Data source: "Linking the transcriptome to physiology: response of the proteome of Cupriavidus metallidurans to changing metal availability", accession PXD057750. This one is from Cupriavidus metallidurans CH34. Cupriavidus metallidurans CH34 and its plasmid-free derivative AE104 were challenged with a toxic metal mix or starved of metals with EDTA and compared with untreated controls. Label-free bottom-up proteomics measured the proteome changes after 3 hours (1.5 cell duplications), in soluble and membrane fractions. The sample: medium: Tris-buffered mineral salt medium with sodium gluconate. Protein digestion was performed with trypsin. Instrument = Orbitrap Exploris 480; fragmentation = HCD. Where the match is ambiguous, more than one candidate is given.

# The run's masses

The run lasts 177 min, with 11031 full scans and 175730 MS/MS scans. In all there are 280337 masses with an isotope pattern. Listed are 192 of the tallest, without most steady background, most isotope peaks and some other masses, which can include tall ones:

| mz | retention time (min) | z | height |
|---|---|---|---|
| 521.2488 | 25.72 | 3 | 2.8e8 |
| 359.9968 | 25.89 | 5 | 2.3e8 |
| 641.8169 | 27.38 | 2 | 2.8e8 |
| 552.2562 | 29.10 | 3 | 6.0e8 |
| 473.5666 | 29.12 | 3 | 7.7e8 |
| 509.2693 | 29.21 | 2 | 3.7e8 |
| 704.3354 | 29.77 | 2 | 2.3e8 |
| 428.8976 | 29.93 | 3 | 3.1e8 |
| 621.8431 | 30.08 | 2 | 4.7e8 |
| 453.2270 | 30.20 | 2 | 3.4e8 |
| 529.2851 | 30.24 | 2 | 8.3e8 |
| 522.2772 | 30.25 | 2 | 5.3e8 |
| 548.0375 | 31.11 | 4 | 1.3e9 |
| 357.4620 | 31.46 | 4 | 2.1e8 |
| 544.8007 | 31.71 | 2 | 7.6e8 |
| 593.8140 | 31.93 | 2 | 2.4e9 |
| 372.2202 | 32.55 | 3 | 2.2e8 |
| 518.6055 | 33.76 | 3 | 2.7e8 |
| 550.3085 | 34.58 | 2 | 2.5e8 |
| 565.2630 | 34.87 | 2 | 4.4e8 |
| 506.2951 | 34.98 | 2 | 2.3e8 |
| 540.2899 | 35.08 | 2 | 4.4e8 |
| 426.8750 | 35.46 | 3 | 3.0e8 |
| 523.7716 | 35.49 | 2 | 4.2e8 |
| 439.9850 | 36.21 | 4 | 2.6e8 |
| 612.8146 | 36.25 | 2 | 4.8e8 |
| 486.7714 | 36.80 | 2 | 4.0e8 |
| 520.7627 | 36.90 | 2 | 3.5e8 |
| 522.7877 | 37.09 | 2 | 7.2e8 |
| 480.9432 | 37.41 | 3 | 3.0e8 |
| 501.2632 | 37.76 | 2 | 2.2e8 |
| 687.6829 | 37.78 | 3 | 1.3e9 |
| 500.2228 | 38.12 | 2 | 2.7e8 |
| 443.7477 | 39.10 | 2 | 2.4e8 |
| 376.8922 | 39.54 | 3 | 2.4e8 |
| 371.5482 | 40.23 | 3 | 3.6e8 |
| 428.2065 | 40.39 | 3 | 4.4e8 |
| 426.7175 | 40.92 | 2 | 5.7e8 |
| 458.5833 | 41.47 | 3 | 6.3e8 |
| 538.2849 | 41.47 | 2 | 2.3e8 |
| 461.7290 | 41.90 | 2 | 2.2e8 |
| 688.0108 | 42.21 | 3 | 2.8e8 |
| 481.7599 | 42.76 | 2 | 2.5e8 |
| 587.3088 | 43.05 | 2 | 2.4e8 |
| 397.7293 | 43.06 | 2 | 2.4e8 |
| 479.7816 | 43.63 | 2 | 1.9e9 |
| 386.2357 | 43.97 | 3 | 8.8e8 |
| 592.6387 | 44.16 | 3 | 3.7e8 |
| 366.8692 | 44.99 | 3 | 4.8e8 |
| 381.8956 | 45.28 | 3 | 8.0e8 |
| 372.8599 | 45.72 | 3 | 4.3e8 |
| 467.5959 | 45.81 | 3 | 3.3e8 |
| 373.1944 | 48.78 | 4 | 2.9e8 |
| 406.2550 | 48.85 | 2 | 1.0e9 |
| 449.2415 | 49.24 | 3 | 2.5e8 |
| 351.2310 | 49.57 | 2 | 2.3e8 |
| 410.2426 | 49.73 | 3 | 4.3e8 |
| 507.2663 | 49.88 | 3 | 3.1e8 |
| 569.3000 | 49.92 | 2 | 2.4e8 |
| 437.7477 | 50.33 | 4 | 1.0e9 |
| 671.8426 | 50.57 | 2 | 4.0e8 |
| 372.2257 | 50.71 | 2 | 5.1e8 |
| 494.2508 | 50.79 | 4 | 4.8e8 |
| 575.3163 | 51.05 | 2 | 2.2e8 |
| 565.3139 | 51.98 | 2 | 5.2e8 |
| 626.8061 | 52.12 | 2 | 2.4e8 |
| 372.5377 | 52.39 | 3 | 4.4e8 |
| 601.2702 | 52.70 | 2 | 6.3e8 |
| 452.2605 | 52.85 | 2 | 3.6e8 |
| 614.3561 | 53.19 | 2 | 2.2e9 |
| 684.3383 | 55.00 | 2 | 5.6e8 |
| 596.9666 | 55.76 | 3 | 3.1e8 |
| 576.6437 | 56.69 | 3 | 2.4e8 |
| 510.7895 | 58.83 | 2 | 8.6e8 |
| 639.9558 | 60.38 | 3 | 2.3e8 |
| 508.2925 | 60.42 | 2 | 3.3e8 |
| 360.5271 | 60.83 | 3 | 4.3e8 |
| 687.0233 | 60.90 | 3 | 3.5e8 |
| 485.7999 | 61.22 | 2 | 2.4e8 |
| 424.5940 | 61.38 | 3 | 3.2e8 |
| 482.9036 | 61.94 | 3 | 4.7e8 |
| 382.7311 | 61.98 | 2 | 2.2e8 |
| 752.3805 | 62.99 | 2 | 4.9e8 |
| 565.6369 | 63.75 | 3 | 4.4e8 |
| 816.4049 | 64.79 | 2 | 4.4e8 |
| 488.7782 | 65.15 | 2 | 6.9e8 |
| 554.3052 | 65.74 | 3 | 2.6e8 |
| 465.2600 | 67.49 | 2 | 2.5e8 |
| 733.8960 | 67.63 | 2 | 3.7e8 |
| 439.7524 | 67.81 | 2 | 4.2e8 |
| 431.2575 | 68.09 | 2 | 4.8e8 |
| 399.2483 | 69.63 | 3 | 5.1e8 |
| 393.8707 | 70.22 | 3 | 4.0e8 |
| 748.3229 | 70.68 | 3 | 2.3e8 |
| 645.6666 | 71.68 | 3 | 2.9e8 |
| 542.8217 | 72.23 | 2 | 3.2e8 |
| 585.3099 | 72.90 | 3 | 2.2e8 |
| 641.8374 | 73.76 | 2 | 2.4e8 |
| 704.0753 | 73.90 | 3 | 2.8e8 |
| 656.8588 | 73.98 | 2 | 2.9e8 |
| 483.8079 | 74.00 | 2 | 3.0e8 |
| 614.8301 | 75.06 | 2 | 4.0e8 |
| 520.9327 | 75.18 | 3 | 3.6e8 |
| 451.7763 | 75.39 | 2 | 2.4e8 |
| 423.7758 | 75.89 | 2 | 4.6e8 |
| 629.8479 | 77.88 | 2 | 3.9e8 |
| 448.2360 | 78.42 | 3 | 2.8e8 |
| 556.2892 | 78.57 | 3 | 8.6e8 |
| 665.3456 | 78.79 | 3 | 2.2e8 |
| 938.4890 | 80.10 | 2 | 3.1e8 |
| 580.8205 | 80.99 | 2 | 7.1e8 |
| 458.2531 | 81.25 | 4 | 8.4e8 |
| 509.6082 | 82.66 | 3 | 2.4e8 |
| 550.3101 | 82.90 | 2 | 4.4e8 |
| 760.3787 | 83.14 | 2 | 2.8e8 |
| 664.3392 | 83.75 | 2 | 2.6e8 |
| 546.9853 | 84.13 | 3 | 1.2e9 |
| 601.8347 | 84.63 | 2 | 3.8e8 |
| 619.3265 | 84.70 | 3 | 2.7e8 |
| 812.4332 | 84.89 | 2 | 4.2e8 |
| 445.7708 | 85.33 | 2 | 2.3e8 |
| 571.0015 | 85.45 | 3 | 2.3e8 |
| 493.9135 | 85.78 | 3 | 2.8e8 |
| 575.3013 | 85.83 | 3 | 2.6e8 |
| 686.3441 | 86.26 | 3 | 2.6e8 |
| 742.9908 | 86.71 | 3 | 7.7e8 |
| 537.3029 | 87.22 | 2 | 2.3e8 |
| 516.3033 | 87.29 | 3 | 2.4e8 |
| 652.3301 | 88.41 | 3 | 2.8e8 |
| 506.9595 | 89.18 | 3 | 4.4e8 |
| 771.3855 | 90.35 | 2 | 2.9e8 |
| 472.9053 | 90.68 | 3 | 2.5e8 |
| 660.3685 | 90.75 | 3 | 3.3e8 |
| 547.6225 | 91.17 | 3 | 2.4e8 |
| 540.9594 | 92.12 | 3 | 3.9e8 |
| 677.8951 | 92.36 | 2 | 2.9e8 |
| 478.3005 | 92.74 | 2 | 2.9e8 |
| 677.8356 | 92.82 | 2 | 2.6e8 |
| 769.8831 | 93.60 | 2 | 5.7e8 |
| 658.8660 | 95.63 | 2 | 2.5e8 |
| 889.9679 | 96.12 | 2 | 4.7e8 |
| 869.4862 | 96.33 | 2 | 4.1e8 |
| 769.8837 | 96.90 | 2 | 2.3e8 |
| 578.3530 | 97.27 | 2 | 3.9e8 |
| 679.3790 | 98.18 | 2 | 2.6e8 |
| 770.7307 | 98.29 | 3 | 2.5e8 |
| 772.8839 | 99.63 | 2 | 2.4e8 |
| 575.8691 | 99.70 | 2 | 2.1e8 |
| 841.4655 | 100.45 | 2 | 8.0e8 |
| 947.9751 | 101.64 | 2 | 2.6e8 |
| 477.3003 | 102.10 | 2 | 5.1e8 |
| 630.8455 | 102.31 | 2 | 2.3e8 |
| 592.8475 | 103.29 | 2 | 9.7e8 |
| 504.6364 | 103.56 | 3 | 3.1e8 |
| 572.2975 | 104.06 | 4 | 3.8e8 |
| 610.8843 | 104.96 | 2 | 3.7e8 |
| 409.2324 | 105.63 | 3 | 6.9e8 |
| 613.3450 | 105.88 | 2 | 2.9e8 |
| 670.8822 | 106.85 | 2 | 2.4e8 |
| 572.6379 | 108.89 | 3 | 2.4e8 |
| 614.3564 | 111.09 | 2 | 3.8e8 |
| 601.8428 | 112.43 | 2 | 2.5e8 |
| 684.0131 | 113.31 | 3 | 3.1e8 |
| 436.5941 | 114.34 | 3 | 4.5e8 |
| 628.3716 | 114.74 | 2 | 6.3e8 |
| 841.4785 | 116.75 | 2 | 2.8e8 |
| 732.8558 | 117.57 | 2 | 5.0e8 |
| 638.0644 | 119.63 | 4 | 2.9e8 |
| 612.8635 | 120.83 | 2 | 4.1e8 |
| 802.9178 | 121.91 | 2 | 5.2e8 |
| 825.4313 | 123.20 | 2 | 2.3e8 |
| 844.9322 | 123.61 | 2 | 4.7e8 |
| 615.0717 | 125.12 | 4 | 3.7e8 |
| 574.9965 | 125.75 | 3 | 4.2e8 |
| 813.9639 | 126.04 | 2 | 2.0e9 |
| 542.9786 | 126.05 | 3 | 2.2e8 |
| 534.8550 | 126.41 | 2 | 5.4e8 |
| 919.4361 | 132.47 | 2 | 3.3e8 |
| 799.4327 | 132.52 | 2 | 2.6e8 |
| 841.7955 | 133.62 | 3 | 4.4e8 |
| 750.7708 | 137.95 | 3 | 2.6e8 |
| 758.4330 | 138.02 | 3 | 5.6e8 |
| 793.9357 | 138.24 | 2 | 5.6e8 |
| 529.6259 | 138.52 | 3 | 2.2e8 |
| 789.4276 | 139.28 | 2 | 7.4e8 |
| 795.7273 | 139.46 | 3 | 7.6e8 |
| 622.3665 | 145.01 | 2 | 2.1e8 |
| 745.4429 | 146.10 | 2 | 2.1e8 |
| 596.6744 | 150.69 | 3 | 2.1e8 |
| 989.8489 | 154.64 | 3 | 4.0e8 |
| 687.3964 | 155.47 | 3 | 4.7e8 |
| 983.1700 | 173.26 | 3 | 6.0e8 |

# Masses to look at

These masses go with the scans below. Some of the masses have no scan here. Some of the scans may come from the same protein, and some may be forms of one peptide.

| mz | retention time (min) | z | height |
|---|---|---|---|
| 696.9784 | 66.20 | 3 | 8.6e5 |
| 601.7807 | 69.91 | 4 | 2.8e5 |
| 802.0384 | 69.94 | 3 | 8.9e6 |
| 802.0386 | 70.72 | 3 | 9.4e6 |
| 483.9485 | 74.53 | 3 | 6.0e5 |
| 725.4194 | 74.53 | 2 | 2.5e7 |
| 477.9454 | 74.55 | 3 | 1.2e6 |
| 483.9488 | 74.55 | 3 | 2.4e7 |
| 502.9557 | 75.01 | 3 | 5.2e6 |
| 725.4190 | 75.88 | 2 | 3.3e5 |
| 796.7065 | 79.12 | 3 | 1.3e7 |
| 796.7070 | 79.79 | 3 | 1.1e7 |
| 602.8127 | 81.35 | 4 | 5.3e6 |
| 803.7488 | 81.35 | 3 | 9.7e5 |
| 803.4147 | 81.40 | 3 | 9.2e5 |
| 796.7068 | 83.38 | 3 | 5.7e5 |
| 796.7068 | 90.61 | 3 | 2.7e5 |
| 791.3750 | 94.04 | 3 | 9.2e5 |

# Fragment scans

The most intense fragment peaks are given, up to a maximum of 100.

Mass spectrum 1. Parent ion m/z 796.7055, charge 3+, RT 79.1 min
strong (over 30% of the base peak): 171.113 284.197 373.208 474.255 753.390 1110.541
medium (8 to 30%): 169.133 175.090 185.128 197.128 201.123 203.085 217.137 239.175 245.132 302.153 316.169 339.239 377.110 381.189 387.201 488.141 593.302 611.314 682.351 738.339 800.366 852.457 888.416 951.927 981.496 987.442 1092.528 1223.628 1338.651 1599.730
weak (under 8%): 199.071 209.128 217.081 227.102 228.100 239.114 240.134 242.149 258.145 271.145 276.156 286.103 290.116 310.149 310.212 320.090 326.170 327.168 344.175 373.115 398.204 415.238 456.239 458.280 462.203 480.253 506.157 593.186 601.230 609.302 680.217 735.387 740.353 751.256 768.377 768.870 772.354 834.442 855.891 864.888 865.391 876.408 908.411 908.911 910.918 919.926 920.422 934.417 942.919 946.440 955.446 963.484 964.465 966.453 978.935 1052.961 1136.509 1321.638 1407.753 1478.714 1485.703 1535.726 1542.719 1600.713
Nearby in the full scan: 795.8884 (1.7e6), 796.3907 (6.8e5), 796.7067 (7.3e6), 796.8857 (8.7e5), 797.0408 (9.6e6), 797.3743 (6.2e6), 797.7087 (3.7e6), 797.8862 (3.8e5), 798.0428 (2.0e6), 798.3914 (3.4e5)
Likeliest peptide: VALMASSEGGM(ox)DIEEVAAHTPEK
Estimated confidence: 0.99
Source protein: Succinate--CoA ligase [ADP-forming] subunit beta (sucC, Q1LR71)
Annotation:
171.113: b2+
284.197: b3+
373.208: y3+
1110.541: y10+
753.390: y7+
474.255: y4+
217.137: internal LM-CO
981.496: y9+
316.169: internal ALM
852.457: y8+
682.351: y6+
1338.651: y12+
245.132: internal LM
611.314: y5+
1223.628: y11+
1092.528: y10-H2O+
377.110: internal GGM(ox)D
203.085: internal MA
185.128: internal AL
800.366: y15++
951.927: y18++
987.442: y19++
593.302: y5-H2O+
381.189: internal AAHT
1599.730: y15+
175.090: internal MA-CO
908.911: y17++ iso1
1535.726: y15-CH4SO+
242.149: internal VAA
963.484: y9-H2O+
227.102: internal PE
865.391: y16++ iso1
920.422: y18-CH4SO++ iso1
276.156: y2+
955.446: y19-CH4SO++
908.411: y17++
320.090: internal GM(ox)D
919.926: y18-CH4SO++
239.114: internal HT
864.888: y16++
876.408: y17-CH4SO++
217.081: internal SE
1136.509: y22-NH3++
942.919: y18-H2O++
964.465: y9-NH3+
1542.719: y14+
978.935: y19-NH3++
290.116: internal MAS
310.149: internal AHT
834.442: y8-H2O+
1321.638: y12-NH3+
415.238: b4+
258.145: y2-H2O+
199.071: internal SE-H2O
1478.714: y14-CH4SO+
855.891: y16-H2O++
1052.961: y20++

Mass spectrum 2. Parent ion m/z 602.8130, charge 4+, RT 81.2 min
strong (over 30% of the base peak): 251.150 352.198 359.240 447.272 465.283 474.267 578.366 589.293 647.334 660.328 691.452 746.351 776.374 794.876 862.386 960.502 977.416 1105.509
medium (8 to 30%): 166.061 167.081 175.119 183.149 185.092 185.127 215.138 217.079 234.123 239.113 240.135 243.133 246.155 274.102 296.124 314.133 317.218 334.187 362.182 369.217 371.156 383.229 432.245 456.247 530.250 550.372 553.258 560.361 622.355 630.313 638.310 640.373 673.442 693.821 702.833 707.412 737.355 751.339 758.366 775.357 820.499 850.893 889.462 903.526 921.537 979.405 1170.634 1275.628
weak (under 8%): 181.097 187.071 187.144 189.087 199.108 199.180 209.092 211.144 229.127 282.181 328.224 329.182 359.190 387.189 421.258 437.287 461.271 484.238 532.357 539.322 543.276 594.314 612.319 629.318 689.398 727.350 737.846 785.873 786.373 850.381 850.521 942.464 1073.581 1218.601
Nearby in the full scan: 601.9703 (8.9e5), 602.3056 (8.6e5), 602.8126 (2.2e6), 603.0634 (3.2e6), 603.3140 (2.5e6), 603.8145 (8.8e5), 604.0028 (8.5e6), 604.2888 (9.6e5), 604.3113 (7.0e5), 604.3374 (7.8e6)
Likeliest peptide: IHTLIIEPSEGLKDSDADDIAR
Estimated confidence: 0.99
Source protein: Succinate--CoA ligase [ADP-forming] subunit beta (sucC, Q1LR71)
Annotation:
578.366: b5+
977.416: y9+
794.876: y15++
465.283: b4+
359.240: y3+
746.351: y14++
251.150: b2+
862.386: y8+
474.267: y4+
352.198: b3+
1105.509: y10+
660.328: y6+
589.293: y5+
447.272: b4-H2O+
691.452: b6+
175.119: y1+
638.310: y12++
274.102: internal SEG
560.361: b5-H2O+
553.258: y10++
185.092: internal PS
246.155: y2+
530.250: y15+++
334.187: b3-H2O+
215.138: internal TL
550.372: a5+
702.833: y13++
820.499: b7+
243.133: internal IE
775.357: y7+
371.156: internal PSEG
296.124: internal EPS-H2O
239.113: internal HT
673.442: b6-H2O+
1275.628: y12+
167.081: internal PS-H2O
693.821: y13-H2O++
707.412: b13-H2O++
314.133: internal EPS
185.127: internal IA
484.238: internal PSEGL
187.144: internal TL-CO
786.373: y15-H2O++ iso1
437.287: a4+
1218.601: y11+
187.071: internal EG
785.873: y15-H2O++
328.224: internal TLI
229.127: y2-NH3+
387.189: internal SEGL

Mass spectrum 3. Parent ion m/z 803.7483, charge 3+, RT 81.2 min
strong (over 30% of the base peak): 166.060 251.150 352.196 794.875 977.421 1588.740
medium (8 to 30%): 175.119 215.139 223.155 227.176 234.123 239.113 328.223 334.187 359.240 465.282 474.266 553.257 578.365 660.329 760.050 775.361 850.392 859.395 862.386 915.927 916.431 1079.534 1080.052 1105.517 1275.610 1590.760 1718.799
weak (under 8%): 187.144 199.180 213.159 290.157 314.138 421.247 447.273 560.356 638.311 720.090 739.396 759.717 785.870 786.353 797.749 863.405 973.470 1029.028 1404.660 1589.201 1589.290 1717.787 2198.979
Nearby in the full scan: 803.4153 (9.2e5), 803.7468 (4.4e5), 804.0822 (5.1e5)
Likeliest peptide: IHTLIIEPSEGLKDSDADDIAR with an M+1 precursor
Estimated confidence: 0.99
Source protein: Succinate--CoA ligase [ADP-forming] subunit beta (sucC, Q1LR71)
Annotation:
251.150: b2+
794.875: y15++
1588.740: y15+
977.421: y9+
352.196: b3+
215.139: internal TL
660.329: y6+
862.386: y8+
328.223: internal TLI
239.113: internal HT
1105.517: y10+
474.266: y4+
359.240: y3+
1275.610: y12+
334.187: b3-H2O+
175.119: y1+
223.155: a2+
859.395: y16++
916.431: y17++ iso1
850.392: y16-H2O++
1079.534: y20++
227.176: internal LI
553.257: y10++
915.927: y17++
1718.799: y16+ iso1
775.361: y7+
465.282: b4+
578.365: b5+
1717.787: y16+
447.273: b4-H2O+
797.749: precursor-NH3+++
1029.028: y19++
786.353: y15-NH3++
187.144: internal TL-CO
785.870: y15-H2O++
638.311: y12++
199.180: internal LI-CO
560.356: b5-H2O+
1404.660: y13+

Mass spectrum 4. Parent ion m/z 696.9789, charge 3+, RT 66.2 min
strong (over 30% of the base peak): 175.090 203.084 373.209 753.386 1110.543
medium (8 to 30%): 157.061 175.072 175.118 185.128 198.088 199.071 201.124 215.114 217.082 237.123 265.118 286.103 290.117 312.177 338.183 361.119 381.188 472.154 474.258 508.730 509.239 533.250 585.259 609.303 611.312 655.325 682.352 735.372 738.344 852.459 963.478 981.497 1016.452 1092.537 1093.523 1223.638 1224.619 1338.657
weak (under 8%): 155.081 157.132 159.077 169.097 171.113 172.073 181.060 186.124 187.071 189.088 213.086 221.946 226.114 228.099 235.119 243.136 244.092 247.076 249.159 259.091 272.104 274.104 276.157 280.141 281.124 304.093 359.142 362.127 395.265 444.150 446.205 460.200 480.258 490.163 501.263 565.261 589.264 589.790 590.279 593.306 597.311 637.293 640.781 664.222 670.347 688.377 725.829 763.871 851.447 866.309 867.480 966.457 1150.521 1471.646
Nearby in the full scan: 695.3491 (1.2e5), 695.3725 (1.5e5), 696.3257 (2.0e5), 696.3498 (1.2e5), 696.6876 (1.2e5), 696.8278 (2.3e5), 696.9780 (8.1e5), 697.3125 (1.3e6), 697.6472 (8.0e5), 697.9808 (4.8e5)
Compared with scan 1, the neutral mass is about 299.18 Da lighter. Shared peaks include that scan's y5+, y6+, y7+, y8+, y9+, y10+, y11+ and y12+.
Likeliest peptide: MASSEGGMDIEEVAAHTPEK
Estimated confidence: 0.99
Source protein: Succinate--CoA ligase [ADP-forming] subunit beta (sucC, Q1LR71)
Annotation:
175.090: a2+
203.084: b2+
373.209: y3+
1110.543: y10+
753.386: y7+
474.258: y4+
682.352: y6+
852.459: y8+
981.497: y9+
611.312: y5+
1338.657: y12+
361.119: internal GGMD
381.188: internal AAHT
1092.537: y10-H2O+
735.372: y7-H2O+
175.072: internal SS
290.117: b3+
1223.638: y11+
963.478: y9-H2O+
1093.523: y10-NH3+
157.061: internal SS-H2O
199.071: internal SE-H2O
217.082: internal SE
763.871: y14++
866.309: b9+
593.306: y5-H2O+
243.136: internal IE
159.077: internal AS
187.071: internal EG
189.088: internal SE-CO
171.113: internal VA
276.157: y2+
272.104: b3-H2O+
280.141: internal AAH
274.104: internal SEG
247.076: internal MD
244.092: internal EGG
259.091: internal EE
359.142: b4-H2O+

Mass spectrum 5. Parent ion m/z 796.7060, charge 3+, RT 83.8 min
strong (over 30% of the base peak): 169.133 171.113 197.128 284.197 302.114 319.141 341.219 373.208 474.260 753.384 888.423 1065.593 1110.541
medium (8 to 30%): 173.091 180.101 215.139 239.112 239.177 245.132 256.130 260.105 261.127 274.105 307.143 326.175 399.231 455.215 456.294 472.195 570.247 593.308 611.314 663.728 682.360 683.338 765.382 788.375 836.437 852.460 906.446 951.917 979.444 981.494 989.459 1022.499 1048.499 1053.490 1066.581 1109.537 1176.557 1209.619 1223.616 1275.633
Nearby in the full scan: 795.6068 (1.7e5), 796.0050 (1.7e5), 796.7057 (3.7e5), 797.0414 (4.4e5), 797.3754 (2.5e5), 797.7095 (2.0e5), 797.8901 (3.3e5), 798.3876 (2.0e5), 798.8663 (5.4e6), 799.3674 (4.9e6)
Same precursor as scan 1, but 5 min later. A modification may sit on another residue here, which would move the fragments between the two sites. The peaks in common include that scan's y4+, y5+, y6+, y7+, y8+, y9+, y10+ and y11+.
Likeliest peptide: VALM(ox)ASSEGGMDIEEVAAHTPEK
Estimated confidence: 0.50
Competing matches: VALMASSEGGM(ox)DIEEVAAHTPEK (prob. 0.45)
Source protein: Succinate--CoA ligase [ADP-forming] subunit beta (sucC, Q1LR71)
Annotation for the leading candidate:
171.113: b2+
284.197: b3+
373.208: y3+
1110.541: y10+
753.384: y7+
474.260: y4+
981.494: y9+
852.460: y8+
682.360: y6+
1223.616: y11+
979.444: y19++
611.314: y5+
593.308: y5-H2O+
274.105: internal SEG

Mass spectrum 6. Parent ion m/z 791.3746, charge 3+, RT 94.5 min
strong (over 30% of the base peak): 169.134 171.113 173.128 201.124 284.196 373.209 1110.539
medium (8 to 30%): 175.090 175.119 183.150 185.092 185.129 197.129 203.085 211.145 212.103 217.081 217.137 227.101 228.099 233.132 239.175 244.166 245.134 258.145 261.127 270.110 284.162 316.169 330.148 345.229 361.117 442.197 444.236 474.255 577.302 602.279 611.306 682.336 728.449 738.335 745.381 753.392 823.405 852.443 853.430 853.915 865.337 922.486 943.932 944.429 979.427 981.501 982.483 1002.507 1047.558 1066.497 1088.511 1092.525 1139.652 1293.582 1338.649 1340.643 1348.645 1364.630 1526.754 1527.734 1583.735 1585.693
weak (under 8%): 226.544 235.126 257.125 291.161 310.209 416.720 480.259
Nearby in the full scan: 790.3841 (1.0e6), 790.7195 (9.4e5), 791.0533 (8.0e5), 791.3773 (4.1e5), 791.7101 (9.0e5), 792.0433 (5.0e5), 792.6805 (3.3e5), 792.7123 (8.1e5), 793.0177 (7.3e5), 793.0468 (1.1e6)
Relative to scan 1, the neutral mass is about 15.99 Da lighter. Recurring here: that scan's y3+, y4+, y5+, y7+, y8+, y9+, y10+ and y12+. Moved by the same mass, divided by the ion's charge: scan 1's y15+ to 1583.735, y18++ to 943.932, y19++ to 979.427.
Likeliest peptide: VALMASSEGGMDIEEVAAHTPEK
Estimated confidence: 0.99
Source protein: Succinate--CoA ligase [ADP-forming] subunit beta (sucC, Q1LR71)
Annotation:
171.113: b2+
284.196: b3+
373.209: y3+
1110.539: y10+
753.392: y7+
1338.649: y12+
981.501: y9+
852.443: y8+
611.306: y5+
474.255: y4+
316.169: internal ALM
1583.735: y15+
1092.525: y10-H2O+
979.427: y19++
943.932: y18++
258.145: y2-H2O+
361.117: internal GGMD

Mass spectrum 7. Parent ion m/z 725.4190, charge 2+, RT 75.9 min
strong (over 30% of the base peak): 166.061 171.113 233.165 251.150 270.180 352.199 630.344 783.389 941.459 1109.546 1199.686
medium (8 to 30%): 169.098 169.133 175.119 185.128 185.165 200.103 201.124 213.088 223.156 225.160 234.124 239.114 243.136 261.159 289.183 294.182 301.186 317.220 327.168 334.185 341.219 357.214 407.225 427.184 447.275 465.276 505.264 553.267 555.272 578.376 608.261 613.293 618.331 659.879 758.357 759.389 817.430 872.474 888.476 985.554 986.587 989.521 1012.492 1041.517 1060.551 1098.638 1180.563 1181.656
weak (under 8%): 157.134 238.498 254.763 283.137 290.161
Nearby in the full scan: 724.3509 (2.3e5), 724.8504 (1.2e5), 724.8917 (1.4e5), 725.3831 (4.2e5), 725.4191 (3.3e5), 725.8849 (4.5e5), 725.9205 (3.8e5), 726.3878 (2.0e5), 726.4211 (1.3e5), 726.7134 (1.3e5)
Compared with scan 2, this peptide measures about 958.40 Da lighter. Shared peaks include that scan's b2+, b3+ and b4+. Moved by the same mass: scan 2's y12+ to 317.220 (y3+ here).
Likeliest peptide: IHTLIIEPSEGLK
Estimated confidence: 0.99
Source protein: Succinate--CoA ligase [ADP-forming] subunit beta (sucC, Q1LR71)
Annotation:
251.150: b2+
630.344: y6+
352.199: b3+
1199.686: y11+
872.474: y8+
985.554: y9+
759.389: y7+
659.879: y12-H2O++
1098.638: y10+
223.156: a2+
334.185: b3-H2O+
317.220: y3+
465.276: b4+
447.275: b4-H2O+

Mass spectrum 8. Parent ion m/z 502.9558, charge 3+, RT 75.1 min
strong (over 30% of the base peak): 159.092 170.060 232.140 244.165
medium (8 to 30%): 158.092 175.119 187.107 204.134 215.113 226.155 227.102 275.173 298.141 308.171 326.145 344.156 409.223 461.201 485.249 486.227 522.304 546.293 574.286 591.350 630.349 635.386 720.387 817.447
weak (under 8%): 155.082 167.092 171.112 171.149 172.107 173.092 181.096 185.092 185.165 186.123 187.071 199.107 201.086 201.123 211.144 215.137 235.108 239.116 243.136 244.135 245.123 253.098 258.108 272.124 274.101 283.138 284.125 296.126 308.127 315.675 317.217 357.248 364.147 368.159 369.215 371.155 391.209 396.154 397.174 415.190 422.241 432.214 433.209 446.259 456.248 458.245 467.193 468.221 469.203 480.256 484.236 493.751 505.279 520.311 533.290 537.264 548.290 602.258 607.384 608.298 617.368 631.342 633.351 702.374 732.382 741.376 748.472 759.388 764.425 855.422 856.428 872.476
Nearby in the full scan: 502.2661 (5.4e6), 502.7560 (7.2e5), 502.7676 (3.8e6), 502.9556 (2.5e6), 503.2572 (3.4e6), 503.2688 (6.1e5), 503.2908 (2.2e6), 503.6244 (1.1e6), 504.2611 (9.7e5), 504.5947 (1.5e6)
Relative to scan 7, this peptide measures about 57.02 Da heavier. Shared peaks include that scan's y3+, y6+, y7+ and y8+. Moved by the same mass: scan 7's b2+ to 308.171, b3+ to 409.223, b4+ to 522.304.
Likeliest peptide: (cam)-IHTLIIEPSEGLK
Estimated confidence: 0.65
Competing matches: IH(cam)TLIIEPSEGLK (prob. 0.20)
Source protein: Succinate--CoA ligase [ADP-forming] subunit beta (sucC, Q1LR71)
Annotation for the leading candidate:
409.223: b3+
630.349: y6+
635.386: b5+
591.350: y11-H2O++
522.304: b4+
308.171: b2+
315.675: y6++
741.376: y7-H2O+
533.290: y5+
317.217: y3+
759.388: y7+
748.472: b6+
391.209: b3-H2O+
446.259: y4+
872.476: y8+
617.368: b5-H2O+
171.112: b1+

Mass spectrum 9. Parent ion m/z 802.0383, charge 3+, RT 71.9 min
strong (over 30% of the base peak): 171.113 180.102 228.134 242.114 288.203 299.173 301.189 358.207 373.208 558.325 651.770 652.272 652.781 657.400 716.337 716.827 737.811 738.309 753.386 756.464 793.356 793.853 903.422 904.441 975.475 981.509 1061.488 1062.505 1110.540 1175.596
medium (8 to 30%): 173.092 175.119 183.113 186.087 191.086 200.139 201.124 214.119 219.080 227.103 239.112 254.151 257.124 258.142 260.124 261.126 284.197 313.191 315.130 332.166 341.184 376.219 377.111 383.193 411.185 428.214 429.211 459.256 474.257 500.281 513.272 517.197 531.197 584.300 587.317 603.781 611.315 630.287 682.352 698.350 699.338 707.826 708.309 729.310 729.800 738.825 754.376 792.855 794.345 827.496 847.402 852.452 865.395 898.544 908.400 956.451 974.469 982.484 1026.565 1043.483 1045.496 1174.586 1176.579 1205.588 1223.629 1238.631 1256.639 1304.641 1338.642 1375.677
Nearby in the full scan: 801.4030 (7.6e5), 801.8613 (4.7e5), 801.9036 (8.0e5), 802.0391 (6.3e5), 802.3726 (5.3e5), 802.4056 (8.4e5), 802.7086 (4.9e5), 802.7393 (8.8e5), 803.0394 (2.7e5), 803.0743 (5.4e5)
Compared with scan 1, this peptide measures about 16.00 Da heavier. Recurring here: scan 1's y6+, y7+, y8+, y9+, y10+, y11+, y12+ and y17++.
Likeliest peptide: VALM(ox)ASSEGGM(ox)DIEEVAAHTPEK
Estimated confidence: 0.99
Source protein: Succinate--CoA ligase [ADP-forming] subunit beta (sucC, Q1LR71)
Annotation:
171.113: b2+
1110.540: y10+
373.208: y3+
981.509: y9+
753.386: y7+
284.197: b3+
474.257: y4+
852.452: y8+
611.315: y5+
682.352: y6+
1223.629: y11+
908.400: y17++
258.142: y2-H2O+
1338.642: y12+

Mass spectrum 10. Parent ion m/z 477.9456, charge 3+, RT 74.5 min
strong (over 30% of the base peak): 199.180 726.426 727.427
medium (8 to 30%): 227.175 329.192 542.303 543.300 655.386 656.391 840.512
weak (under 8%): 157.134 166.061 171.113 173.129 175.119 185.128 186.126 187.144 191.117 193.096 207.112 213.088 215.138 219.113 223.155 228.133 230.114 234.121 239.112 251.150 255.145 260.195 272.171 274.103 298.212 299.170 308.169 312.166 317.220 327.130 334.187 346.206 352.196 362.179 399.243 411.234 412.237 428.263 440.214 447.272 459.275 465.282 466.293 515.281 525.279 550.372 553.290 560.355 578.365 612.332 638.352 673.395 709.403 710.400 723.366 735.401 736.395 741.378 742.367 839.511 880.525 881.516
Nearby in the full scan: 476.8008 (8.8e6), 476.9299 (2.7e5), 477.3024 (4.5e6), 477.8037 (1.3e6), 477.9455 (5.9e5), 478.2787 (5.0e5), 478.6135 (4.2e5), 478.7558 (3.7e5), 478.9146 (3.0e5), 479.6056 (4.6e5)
Likeliest peptide: IHTLIIEPS(-h2o)EGLK
Estimated confidence: 0.25
Competing matches: IHTLIIEPSE(-h2o)GLK (prob. 0.15)
Source protein: Succinate--CoA ligase [ADP-forming] subunit beta (sucC, Q1LR71), if the peptide is right
Annotation for the leading candidate:
741.378: y7+
465.282: b4+
251.150: b2+
352.196: b3+
578.365: b5+
447.272: b4-H2O+
612.332: y6+
317.220: y3+
334.187: b3-H2O+
459.275: b8++
723.366: y7-H2O+
550.372: a5+
560.355: b5-H2O+
515.281: y5+
260.195: y2+
223.155: a2+

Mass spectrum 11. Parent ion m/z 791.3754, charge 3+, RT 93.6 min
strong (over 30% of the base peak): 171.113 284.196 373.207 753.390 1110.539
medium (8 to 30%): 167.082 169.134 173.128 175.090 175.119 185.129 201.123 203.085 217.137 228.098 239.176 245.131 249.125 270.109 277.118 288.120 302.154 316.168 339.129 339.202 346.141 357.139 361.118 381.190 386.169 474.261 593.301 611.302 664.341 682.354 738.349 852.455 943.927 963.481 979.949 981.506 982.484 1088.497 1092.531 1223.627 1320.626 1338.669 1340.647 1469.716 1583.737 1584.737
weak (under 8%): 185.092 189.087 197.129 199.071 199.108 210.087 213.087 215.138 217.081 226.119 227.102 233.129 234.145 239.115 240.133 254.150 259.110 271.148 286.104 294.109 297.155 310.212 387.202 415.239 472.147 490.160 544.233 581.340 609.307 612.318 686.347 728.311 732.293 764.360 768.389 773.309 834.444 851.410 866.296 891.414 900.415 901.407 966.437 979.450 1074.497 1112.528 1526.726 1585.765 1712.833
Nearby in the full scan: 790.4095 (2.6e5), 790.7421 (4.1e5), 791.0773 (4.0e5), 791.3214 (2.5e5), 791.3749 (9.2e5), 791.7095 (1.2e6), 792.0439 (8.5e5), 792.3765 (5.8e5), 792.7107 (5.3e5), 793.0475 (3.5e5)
Same precursor as scan 6. The peaks in common include scan 6's y4+, y7+, y8+, y9+, y10+, y12+, y15+ and y18++.
Likeliest peptide: VALMASSEGGMDIEEVAAHTPEK
Estimated confidence: 0.99
Source protein: Succinate--CoA ligase [ADP-forming] subunit beta (sucC, Q1LR71)
Annotation:
171.113: b2+
284.196: b3+
373.207: y3+
1110.539: y10+
753.390: y7+
217.137: internal LM-CO
474.261: y4+
981.506: y9+
245.131: internal LM
1338.669: y12+
1584.737: y15+ iso1
1223.627: y11+
852.455: y8+
682.354: y6+
1583.737: y15+
943.927: y18++
185.129: internal AL
979.949: y19++ iso1
316.168: internal ALM
203.085: internal MA
1092.531: y10-H2O+
963.481: y9-H2O+
381.190: internal AAHT
1320.626: y12-H2O+
1469.716: y13+
175.090: internal MA-CO
664.341: y6-H2O+
361.118: internal GGMD
593.301: y5-H2O+
199.071: internal SE-H2O
612.318: y11++
1526.726: y14+
217.081: internal SE
979.450: y19++
199.108: internal TP
189.087: internal SE-CO
891.414: y17-H2O++
900.415: y17++
239.115: internal HT
834.444: y8-H2O+
227.102: internal PE
297.155: y5-H2O++
415.239: b4+

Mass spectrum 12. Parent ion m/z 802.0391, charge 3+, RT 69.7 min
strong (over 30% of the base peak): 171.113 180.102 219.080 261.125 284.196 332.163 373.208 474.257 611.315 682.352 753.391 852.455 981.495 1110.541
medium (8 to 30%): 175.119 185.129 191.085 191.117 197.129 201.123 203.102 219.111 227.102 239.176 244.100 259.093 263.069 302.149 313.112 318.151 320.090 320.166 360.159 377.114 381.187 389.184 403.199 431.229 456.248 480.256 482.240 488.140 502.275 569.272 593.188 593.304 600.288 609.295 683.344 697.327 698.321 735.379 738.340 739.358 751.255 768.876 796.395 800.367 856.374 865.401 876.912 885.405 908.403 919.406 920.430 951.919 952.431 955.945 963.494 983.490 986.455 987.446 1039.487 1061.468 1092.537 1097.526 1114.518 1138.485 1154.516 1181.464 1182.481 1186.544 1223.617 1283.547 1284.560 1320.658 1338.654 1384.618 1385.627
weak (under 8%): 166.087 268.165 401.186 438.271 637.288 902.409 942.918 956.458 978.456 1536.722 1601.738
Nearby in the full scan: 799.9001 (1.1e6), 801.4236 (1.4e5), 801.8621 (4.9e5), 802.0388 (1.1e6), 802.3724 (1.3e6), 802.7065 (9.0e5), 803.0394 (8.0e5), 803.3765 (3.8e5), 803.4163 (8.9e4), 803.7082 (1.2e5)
The same precursor as scan 9, but 2 min earlier. Shared peaks include that scan's y6+, y7+, y8+, y9+, y10+, y11+, y12+ and y17++.
Likeliest peptide: VALM(ox)ASSEGGM(ox)DIEEVAAHTPEK
Estimated confidence: 0.99
Source protein: Succinate--CoA ligase [ADP-forming] subunit beta (sucC, Q1LR71)
Annotation:
373.208: y3+
1110.541: y10+
171.113: b2+
753.391: y7+
284.196: b3+
474.257: y4+
981.495: y9+
219.080: internal M(ox)A
332.163: internal ALM(ox)
611.315: y5+
852.455: y8+
682.352: y6+
261.125: internal LM(ox)
987.446: y19++
431.229: b4+
377.114: internal GGM(ox)D
1338.654: y12+
1223.617: y11+
1092.537: y10-H2O+
191.085: internal M(ox)A-CO
403.199: internal ALM(ox)A
381.187: internal AAHT
593.304: y5-H2O+
908.403: y17++
800.367: y15++
951.919: y18++
456.248: y4-H2O+
735.379: y7-H2O+
482.240: y9-H2O++
320.090: internal GM(ox)D
1320.658: y12-H2O+
963.494: y9-H2O+
263.069: internal M(ox)D
185.129: internal AL
919.406: b10+
259.093: internal EE
227.102: internal PE
502.275: b5+
1181.464: b12+
856.374: y16-NH3++
942.918: y18-H2O++
438.271: b5-CH4SO+

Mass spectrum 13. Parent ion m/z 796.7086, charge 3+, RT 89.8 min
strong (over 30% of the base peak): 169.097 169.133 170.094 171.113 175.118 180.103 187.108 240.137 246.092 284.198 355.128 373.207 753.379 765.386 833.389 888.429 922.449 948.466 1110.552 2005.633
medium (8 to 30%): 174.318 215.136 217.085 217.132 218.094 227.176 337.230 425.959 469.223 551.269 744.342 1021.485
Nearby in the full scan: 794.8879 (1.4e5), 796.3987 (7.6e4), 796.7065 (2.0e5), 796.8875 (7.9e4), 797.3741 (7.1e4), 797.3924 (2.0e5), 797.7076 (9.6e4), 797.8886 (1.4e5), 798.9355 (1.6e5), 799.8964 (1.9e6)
Likeliest peptide: VALMASSEGGM(ox)DIEEVAAHTPEK
Estimated confidence: 0.40
Competing matches: VALM(ox)ASSEGGMDIEEVAAHTPEK (prob. 0.20)
Source protein: Succinate--CoA ligase [ADP-forming] subunit beta (sucC, Q1LR71), if the peptide is right
Annotation for the leading candidate:
171.113: b2+
284.198: b3+
373.207: y3+
1110.552: y10+
753.379: y7+
187.108: y3++

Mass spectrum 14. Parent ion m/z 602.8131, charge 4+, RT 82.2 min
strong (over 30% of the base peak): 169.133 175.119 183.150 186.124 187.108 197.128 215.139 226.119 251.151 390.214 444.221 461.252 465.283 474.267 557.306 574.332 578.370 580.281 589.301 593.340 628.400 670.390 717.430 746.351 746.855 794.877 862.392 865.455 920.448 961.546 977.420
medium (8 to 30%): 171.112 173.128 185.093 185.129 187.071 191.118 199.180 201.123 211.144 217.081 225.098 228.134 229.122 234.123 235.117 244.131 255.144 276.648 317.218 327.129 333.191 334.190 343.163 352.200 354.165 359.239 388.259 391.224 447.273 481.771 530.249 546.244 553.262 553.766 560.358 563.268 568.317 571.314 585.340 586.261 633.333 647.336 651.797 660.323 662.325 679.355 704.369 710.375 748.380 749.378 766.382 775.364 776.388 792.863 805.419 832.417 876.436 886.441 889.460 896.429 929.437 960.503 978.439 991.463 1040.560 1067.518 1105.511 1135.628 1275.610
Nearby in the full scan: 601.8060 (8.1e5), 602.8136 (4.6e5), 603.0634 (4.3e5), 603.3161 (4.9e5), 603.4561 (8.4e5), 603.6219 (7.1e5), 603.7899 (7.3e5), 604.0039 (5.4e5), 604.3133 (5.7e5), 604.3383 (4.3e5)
The same precursor as scan 2. Shared peaks include that scan's y8+, y9+, y10+, y10++, y12+, y14++, y15++ and y15+++.
Likeliest peptide: IHTLIIEPSEGLKDSDADDIAR
Estimated confidence: 0.99
Source protein: Succinate--CoA ligase [ADP-forming] subunit beta (sucC, Q1LR71)
Annotation:
175.119: y1+
578.370: b5+
977.420: y9+
589.301: y5+
465.283: b4+
746.855: y14++ iso1
794.877: y15++
474.267: y4+
746.351: y14++
862.392: y8+
251.151: b2+
359.239: y3+
352.200: b3+
660.323: y6+
530.249: y15+++
553.766: y10++ iso1
447.273: b4-H2O+
553.262: y10++
334.190: b3-H2O+
775.364: y7+
1105.511: y10+
560.358: b5-H2O+
229.122: y4-NH3++
1275.610: y12+

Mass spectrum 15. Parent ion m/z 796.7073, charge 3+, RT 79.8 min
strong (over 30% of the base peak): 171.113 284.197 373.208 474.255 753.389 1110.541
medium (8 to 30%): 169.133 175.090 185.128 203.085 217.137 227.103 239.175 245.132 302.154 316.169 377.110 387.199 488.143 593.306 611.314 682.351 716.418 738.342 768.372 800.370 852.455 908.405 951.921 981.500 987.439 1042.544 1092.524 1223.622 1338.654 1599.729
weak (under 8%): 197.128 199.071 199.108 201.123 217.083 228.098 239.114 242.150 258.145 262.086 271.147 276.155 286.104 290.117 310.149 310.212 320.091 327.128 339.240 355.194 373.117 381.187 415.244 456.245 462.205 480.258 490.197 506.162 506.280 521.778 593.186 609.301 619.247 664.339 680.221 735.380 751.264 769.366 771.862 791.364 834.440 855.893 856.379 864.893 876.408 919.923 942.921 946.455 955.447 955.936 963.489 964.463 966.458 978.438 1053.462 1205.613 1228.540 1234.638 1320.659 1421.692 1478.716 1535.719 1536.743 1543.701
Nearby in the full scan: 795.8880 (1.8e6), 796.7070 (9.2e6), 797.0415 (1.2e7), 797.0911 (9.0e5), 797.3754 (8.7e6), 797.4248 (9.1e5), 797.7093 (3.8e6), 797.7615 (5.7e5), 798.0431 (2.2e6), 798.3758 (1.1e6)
The same precursor as scan 1. The peaks in common include scan 1's y11+, y12+, y15+, y15++, y16++, y17++, y18++ and y19++.
Likeliest peptide: VALMASSEGGM(ox)DIEEVAAHTPEK
Estimated confidence: 0.99
Source protein: Succinate--CoA ligase [ADP-forming] subunit beta (sucC, Q1LR71)
Annotation:
171.113: b2+
284.197: b3+
373.208: y3+
1110.541: y10+
753.389: y7+
474.255: y4+
217.137: internal LM-CO
981.500: y9+
682.351: y6+
852.455: y8+
1338.654: y12+
611.314: y5+
316.169: internal ALM
245.132: internal LM
1223.622: y11+
1092.524: y10-H2O+
800.370: y15++
987.439: y19++
951.921: y18++
203.085: internal MA
185.128: internal AL
377.110: internal GGM(ox)D
593.306: y5-H2O+
1599.729: y15+
908.405: y17++
227.103: internal PE
175.090: internal MA-CO
768.372: y15-CH4SO++
381.187: internal AAHT
864.893: y16++
963.489: y9-H2O+
978.438: y19-H2O++
242.150: internal VAA
919.923: y18-CH4SO++
791.364: y15-H2O++
664.339: y6-H2O+
217.083: internal SE
955.447: y19-CH4SO++
276.155: y2+
456.245: y4-H2O+
1478.716: y14-CH4SO+
310.149: internal AHT
876.408: y17-CH4SO++
290.117: internal MAS
735.380: y7-H2O+
1205.613: y11-H2O+
771.862: y14++
258.145: y2-H2O+
855.893: y16-H2O++
942.921: y18-H2O++
239.114: internal HT
320.091: internal GM(ox)D
834.440: y8-H2O+
355.194: y3-H2O+
262.086: internal GGM(ox)
856.379: y16-NH3++
1421.692: y13-CH4SO+
199.108: internal TP
199.071: internal SE-H2O

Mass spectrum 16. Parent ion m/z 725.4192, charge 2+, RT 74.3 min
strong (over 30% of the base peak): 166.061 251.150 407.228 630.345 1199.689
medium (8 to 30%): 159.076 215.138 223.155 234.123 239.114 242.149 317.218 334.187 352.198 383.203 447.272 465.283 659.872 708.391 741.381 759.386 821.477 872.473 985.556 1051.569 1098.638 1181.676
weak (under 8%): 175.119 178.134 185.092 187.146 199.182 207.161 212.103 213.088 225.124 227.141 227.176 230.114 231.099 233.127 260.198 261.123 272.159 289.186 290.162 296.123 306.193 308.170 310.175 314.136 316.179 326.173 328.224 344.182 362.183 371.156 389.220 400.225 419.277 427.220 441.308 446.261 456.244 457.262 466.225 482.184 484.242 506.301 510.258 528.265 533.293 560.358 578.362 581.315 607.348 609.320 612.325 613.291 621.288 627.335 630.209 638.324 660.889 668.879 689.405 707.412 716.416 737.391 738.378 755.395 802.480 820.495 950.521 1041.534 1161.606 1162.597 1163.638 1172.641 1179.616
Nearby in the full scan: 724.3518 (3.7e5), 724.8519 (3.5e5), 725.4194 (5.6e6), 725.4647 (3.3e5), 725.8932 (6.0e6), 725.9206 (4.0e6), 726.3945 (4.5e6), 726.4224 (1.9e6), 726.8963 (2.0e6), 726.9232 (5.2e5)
Same precursor as scan 7, but 2 min earlier. Shared peaks include scan 7's b4+, y3+, y6+, y7+, y8+, y9+, y10+ and y11+.
Likeliest peptide: IHTLIIEPSEGLK
Estimated confidence: 0.99
Source protein: Succinate--CoA ligase [ADP-forming] subunit beta (sucC, Q1LR71)
Annotation:
251.150: b2+
630.345: y6+
1199.689: y11+
872.473: y8+
352.198: b3+
1098.638: y10+
985.556: y9+
659.872: y12-H2O++
223.155: a2+
239.114: internal HT
334.187: b3-H2O+
759.386: y7+
317.218: y3+
741.381: y7-H2O+
447.272: b4-H2O+
215.138: internal TL
465.283: b4+
1181.676: y11-H2O+
484.242: internal PSEGL
328.224: internal TLI
668.879: y12++
578.362: b5+
446.261: y4+
716.416: precursor-H2O++
371.156: internal PSEG
427.220: internal IEPS
296.123: internal EPS-H2O
560.358: b5-H2O+
314.136: internal EPS
1172.641: b11-H2O+
802.480: b7-H2O+
260.198: y2+
533.293: y5+
185.092: internal PS
227.176: internal LI
187.146: internal TL-CO
441.308: internal TLII
820.495: b7+
199.182: internal LI-CO

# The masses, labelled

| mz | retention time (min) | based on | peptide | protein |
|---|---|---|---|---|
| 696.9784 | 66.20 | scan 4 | MASSEGGMDIEEVAAHTPEK | sucC |
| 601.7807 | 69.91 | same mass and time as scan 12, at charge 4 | VALM(ox)ASSEGGM(ox)DIEEVAAHTPEK | sucC |
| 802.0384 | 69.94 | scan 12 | VALM(ox)ASSEGGM(ox)DIEEVAAHTPEK | sucC |
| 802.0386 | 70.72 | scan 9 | VALM(ox)ASSEGGM(ox)DIEEVAAHTPEK | sucC |
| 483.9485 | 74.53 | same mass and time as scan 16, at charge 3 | IHTLIIEPSEGLK | sucC |
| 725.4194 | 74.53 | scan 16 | IHTLIIEPSEGLK | sucC |
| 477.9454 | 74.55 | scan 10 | IHTLIIEPS(-h2o)EGLK (only a guess) | sucC, if the peptide is right |
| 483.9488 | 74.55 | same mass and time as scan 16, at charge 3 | IHTLIIEPSEGLK | sucC |
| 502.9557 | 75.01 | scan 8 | (cam)-IHTLIIEPSEGLK (site uncertain) | sucC |
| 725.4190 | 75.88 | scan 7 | IHTLIIEPSEGLK | sucC |
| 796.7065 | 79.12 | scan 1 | VALMASSEGGM(ox)DIEEVAAHTPEK | sucC |
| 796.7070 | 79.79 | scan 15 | VALMASSEGGM(ox)DIEEVAAHTPEK | sucC |
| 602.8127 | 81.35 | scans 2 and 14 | IHTLIIEPSEGLKDSDADDIAR | sucC |
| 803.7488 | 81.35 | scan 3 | IHTLIIEPSEGLKDSDADDIAR with an M+1 precursor | sucC |
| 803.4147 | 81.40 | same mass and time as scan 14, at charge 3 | IHTLIIEPSEGLKDSDADDIAR | sucC |
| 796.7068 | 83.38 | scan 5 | VALM(ox)ASSEGGMDIEEVAAHTPEK (site uncertain) | sucC |
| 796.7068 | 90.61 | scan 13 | VALMASSEGGM(ox)DIEEVAAHTPEK (only a guess) | sucC, if the peptide is right |
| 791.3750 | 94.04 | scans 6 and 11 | VALMASSEGGMDIEEVAAHTPEK | sucC |

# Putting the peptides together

- Scans 1, 2, 3, 4, 5, 6, 7, 8, 9, 11, 12, 14, 15 and 16: 4 peptides of Succinate--CoA ligase [ADP-forming] subunit beta (sucC, Q1LR71). These scans cover residues 121-165 of its 388 residues. Scans 10 and 13 may belong here too.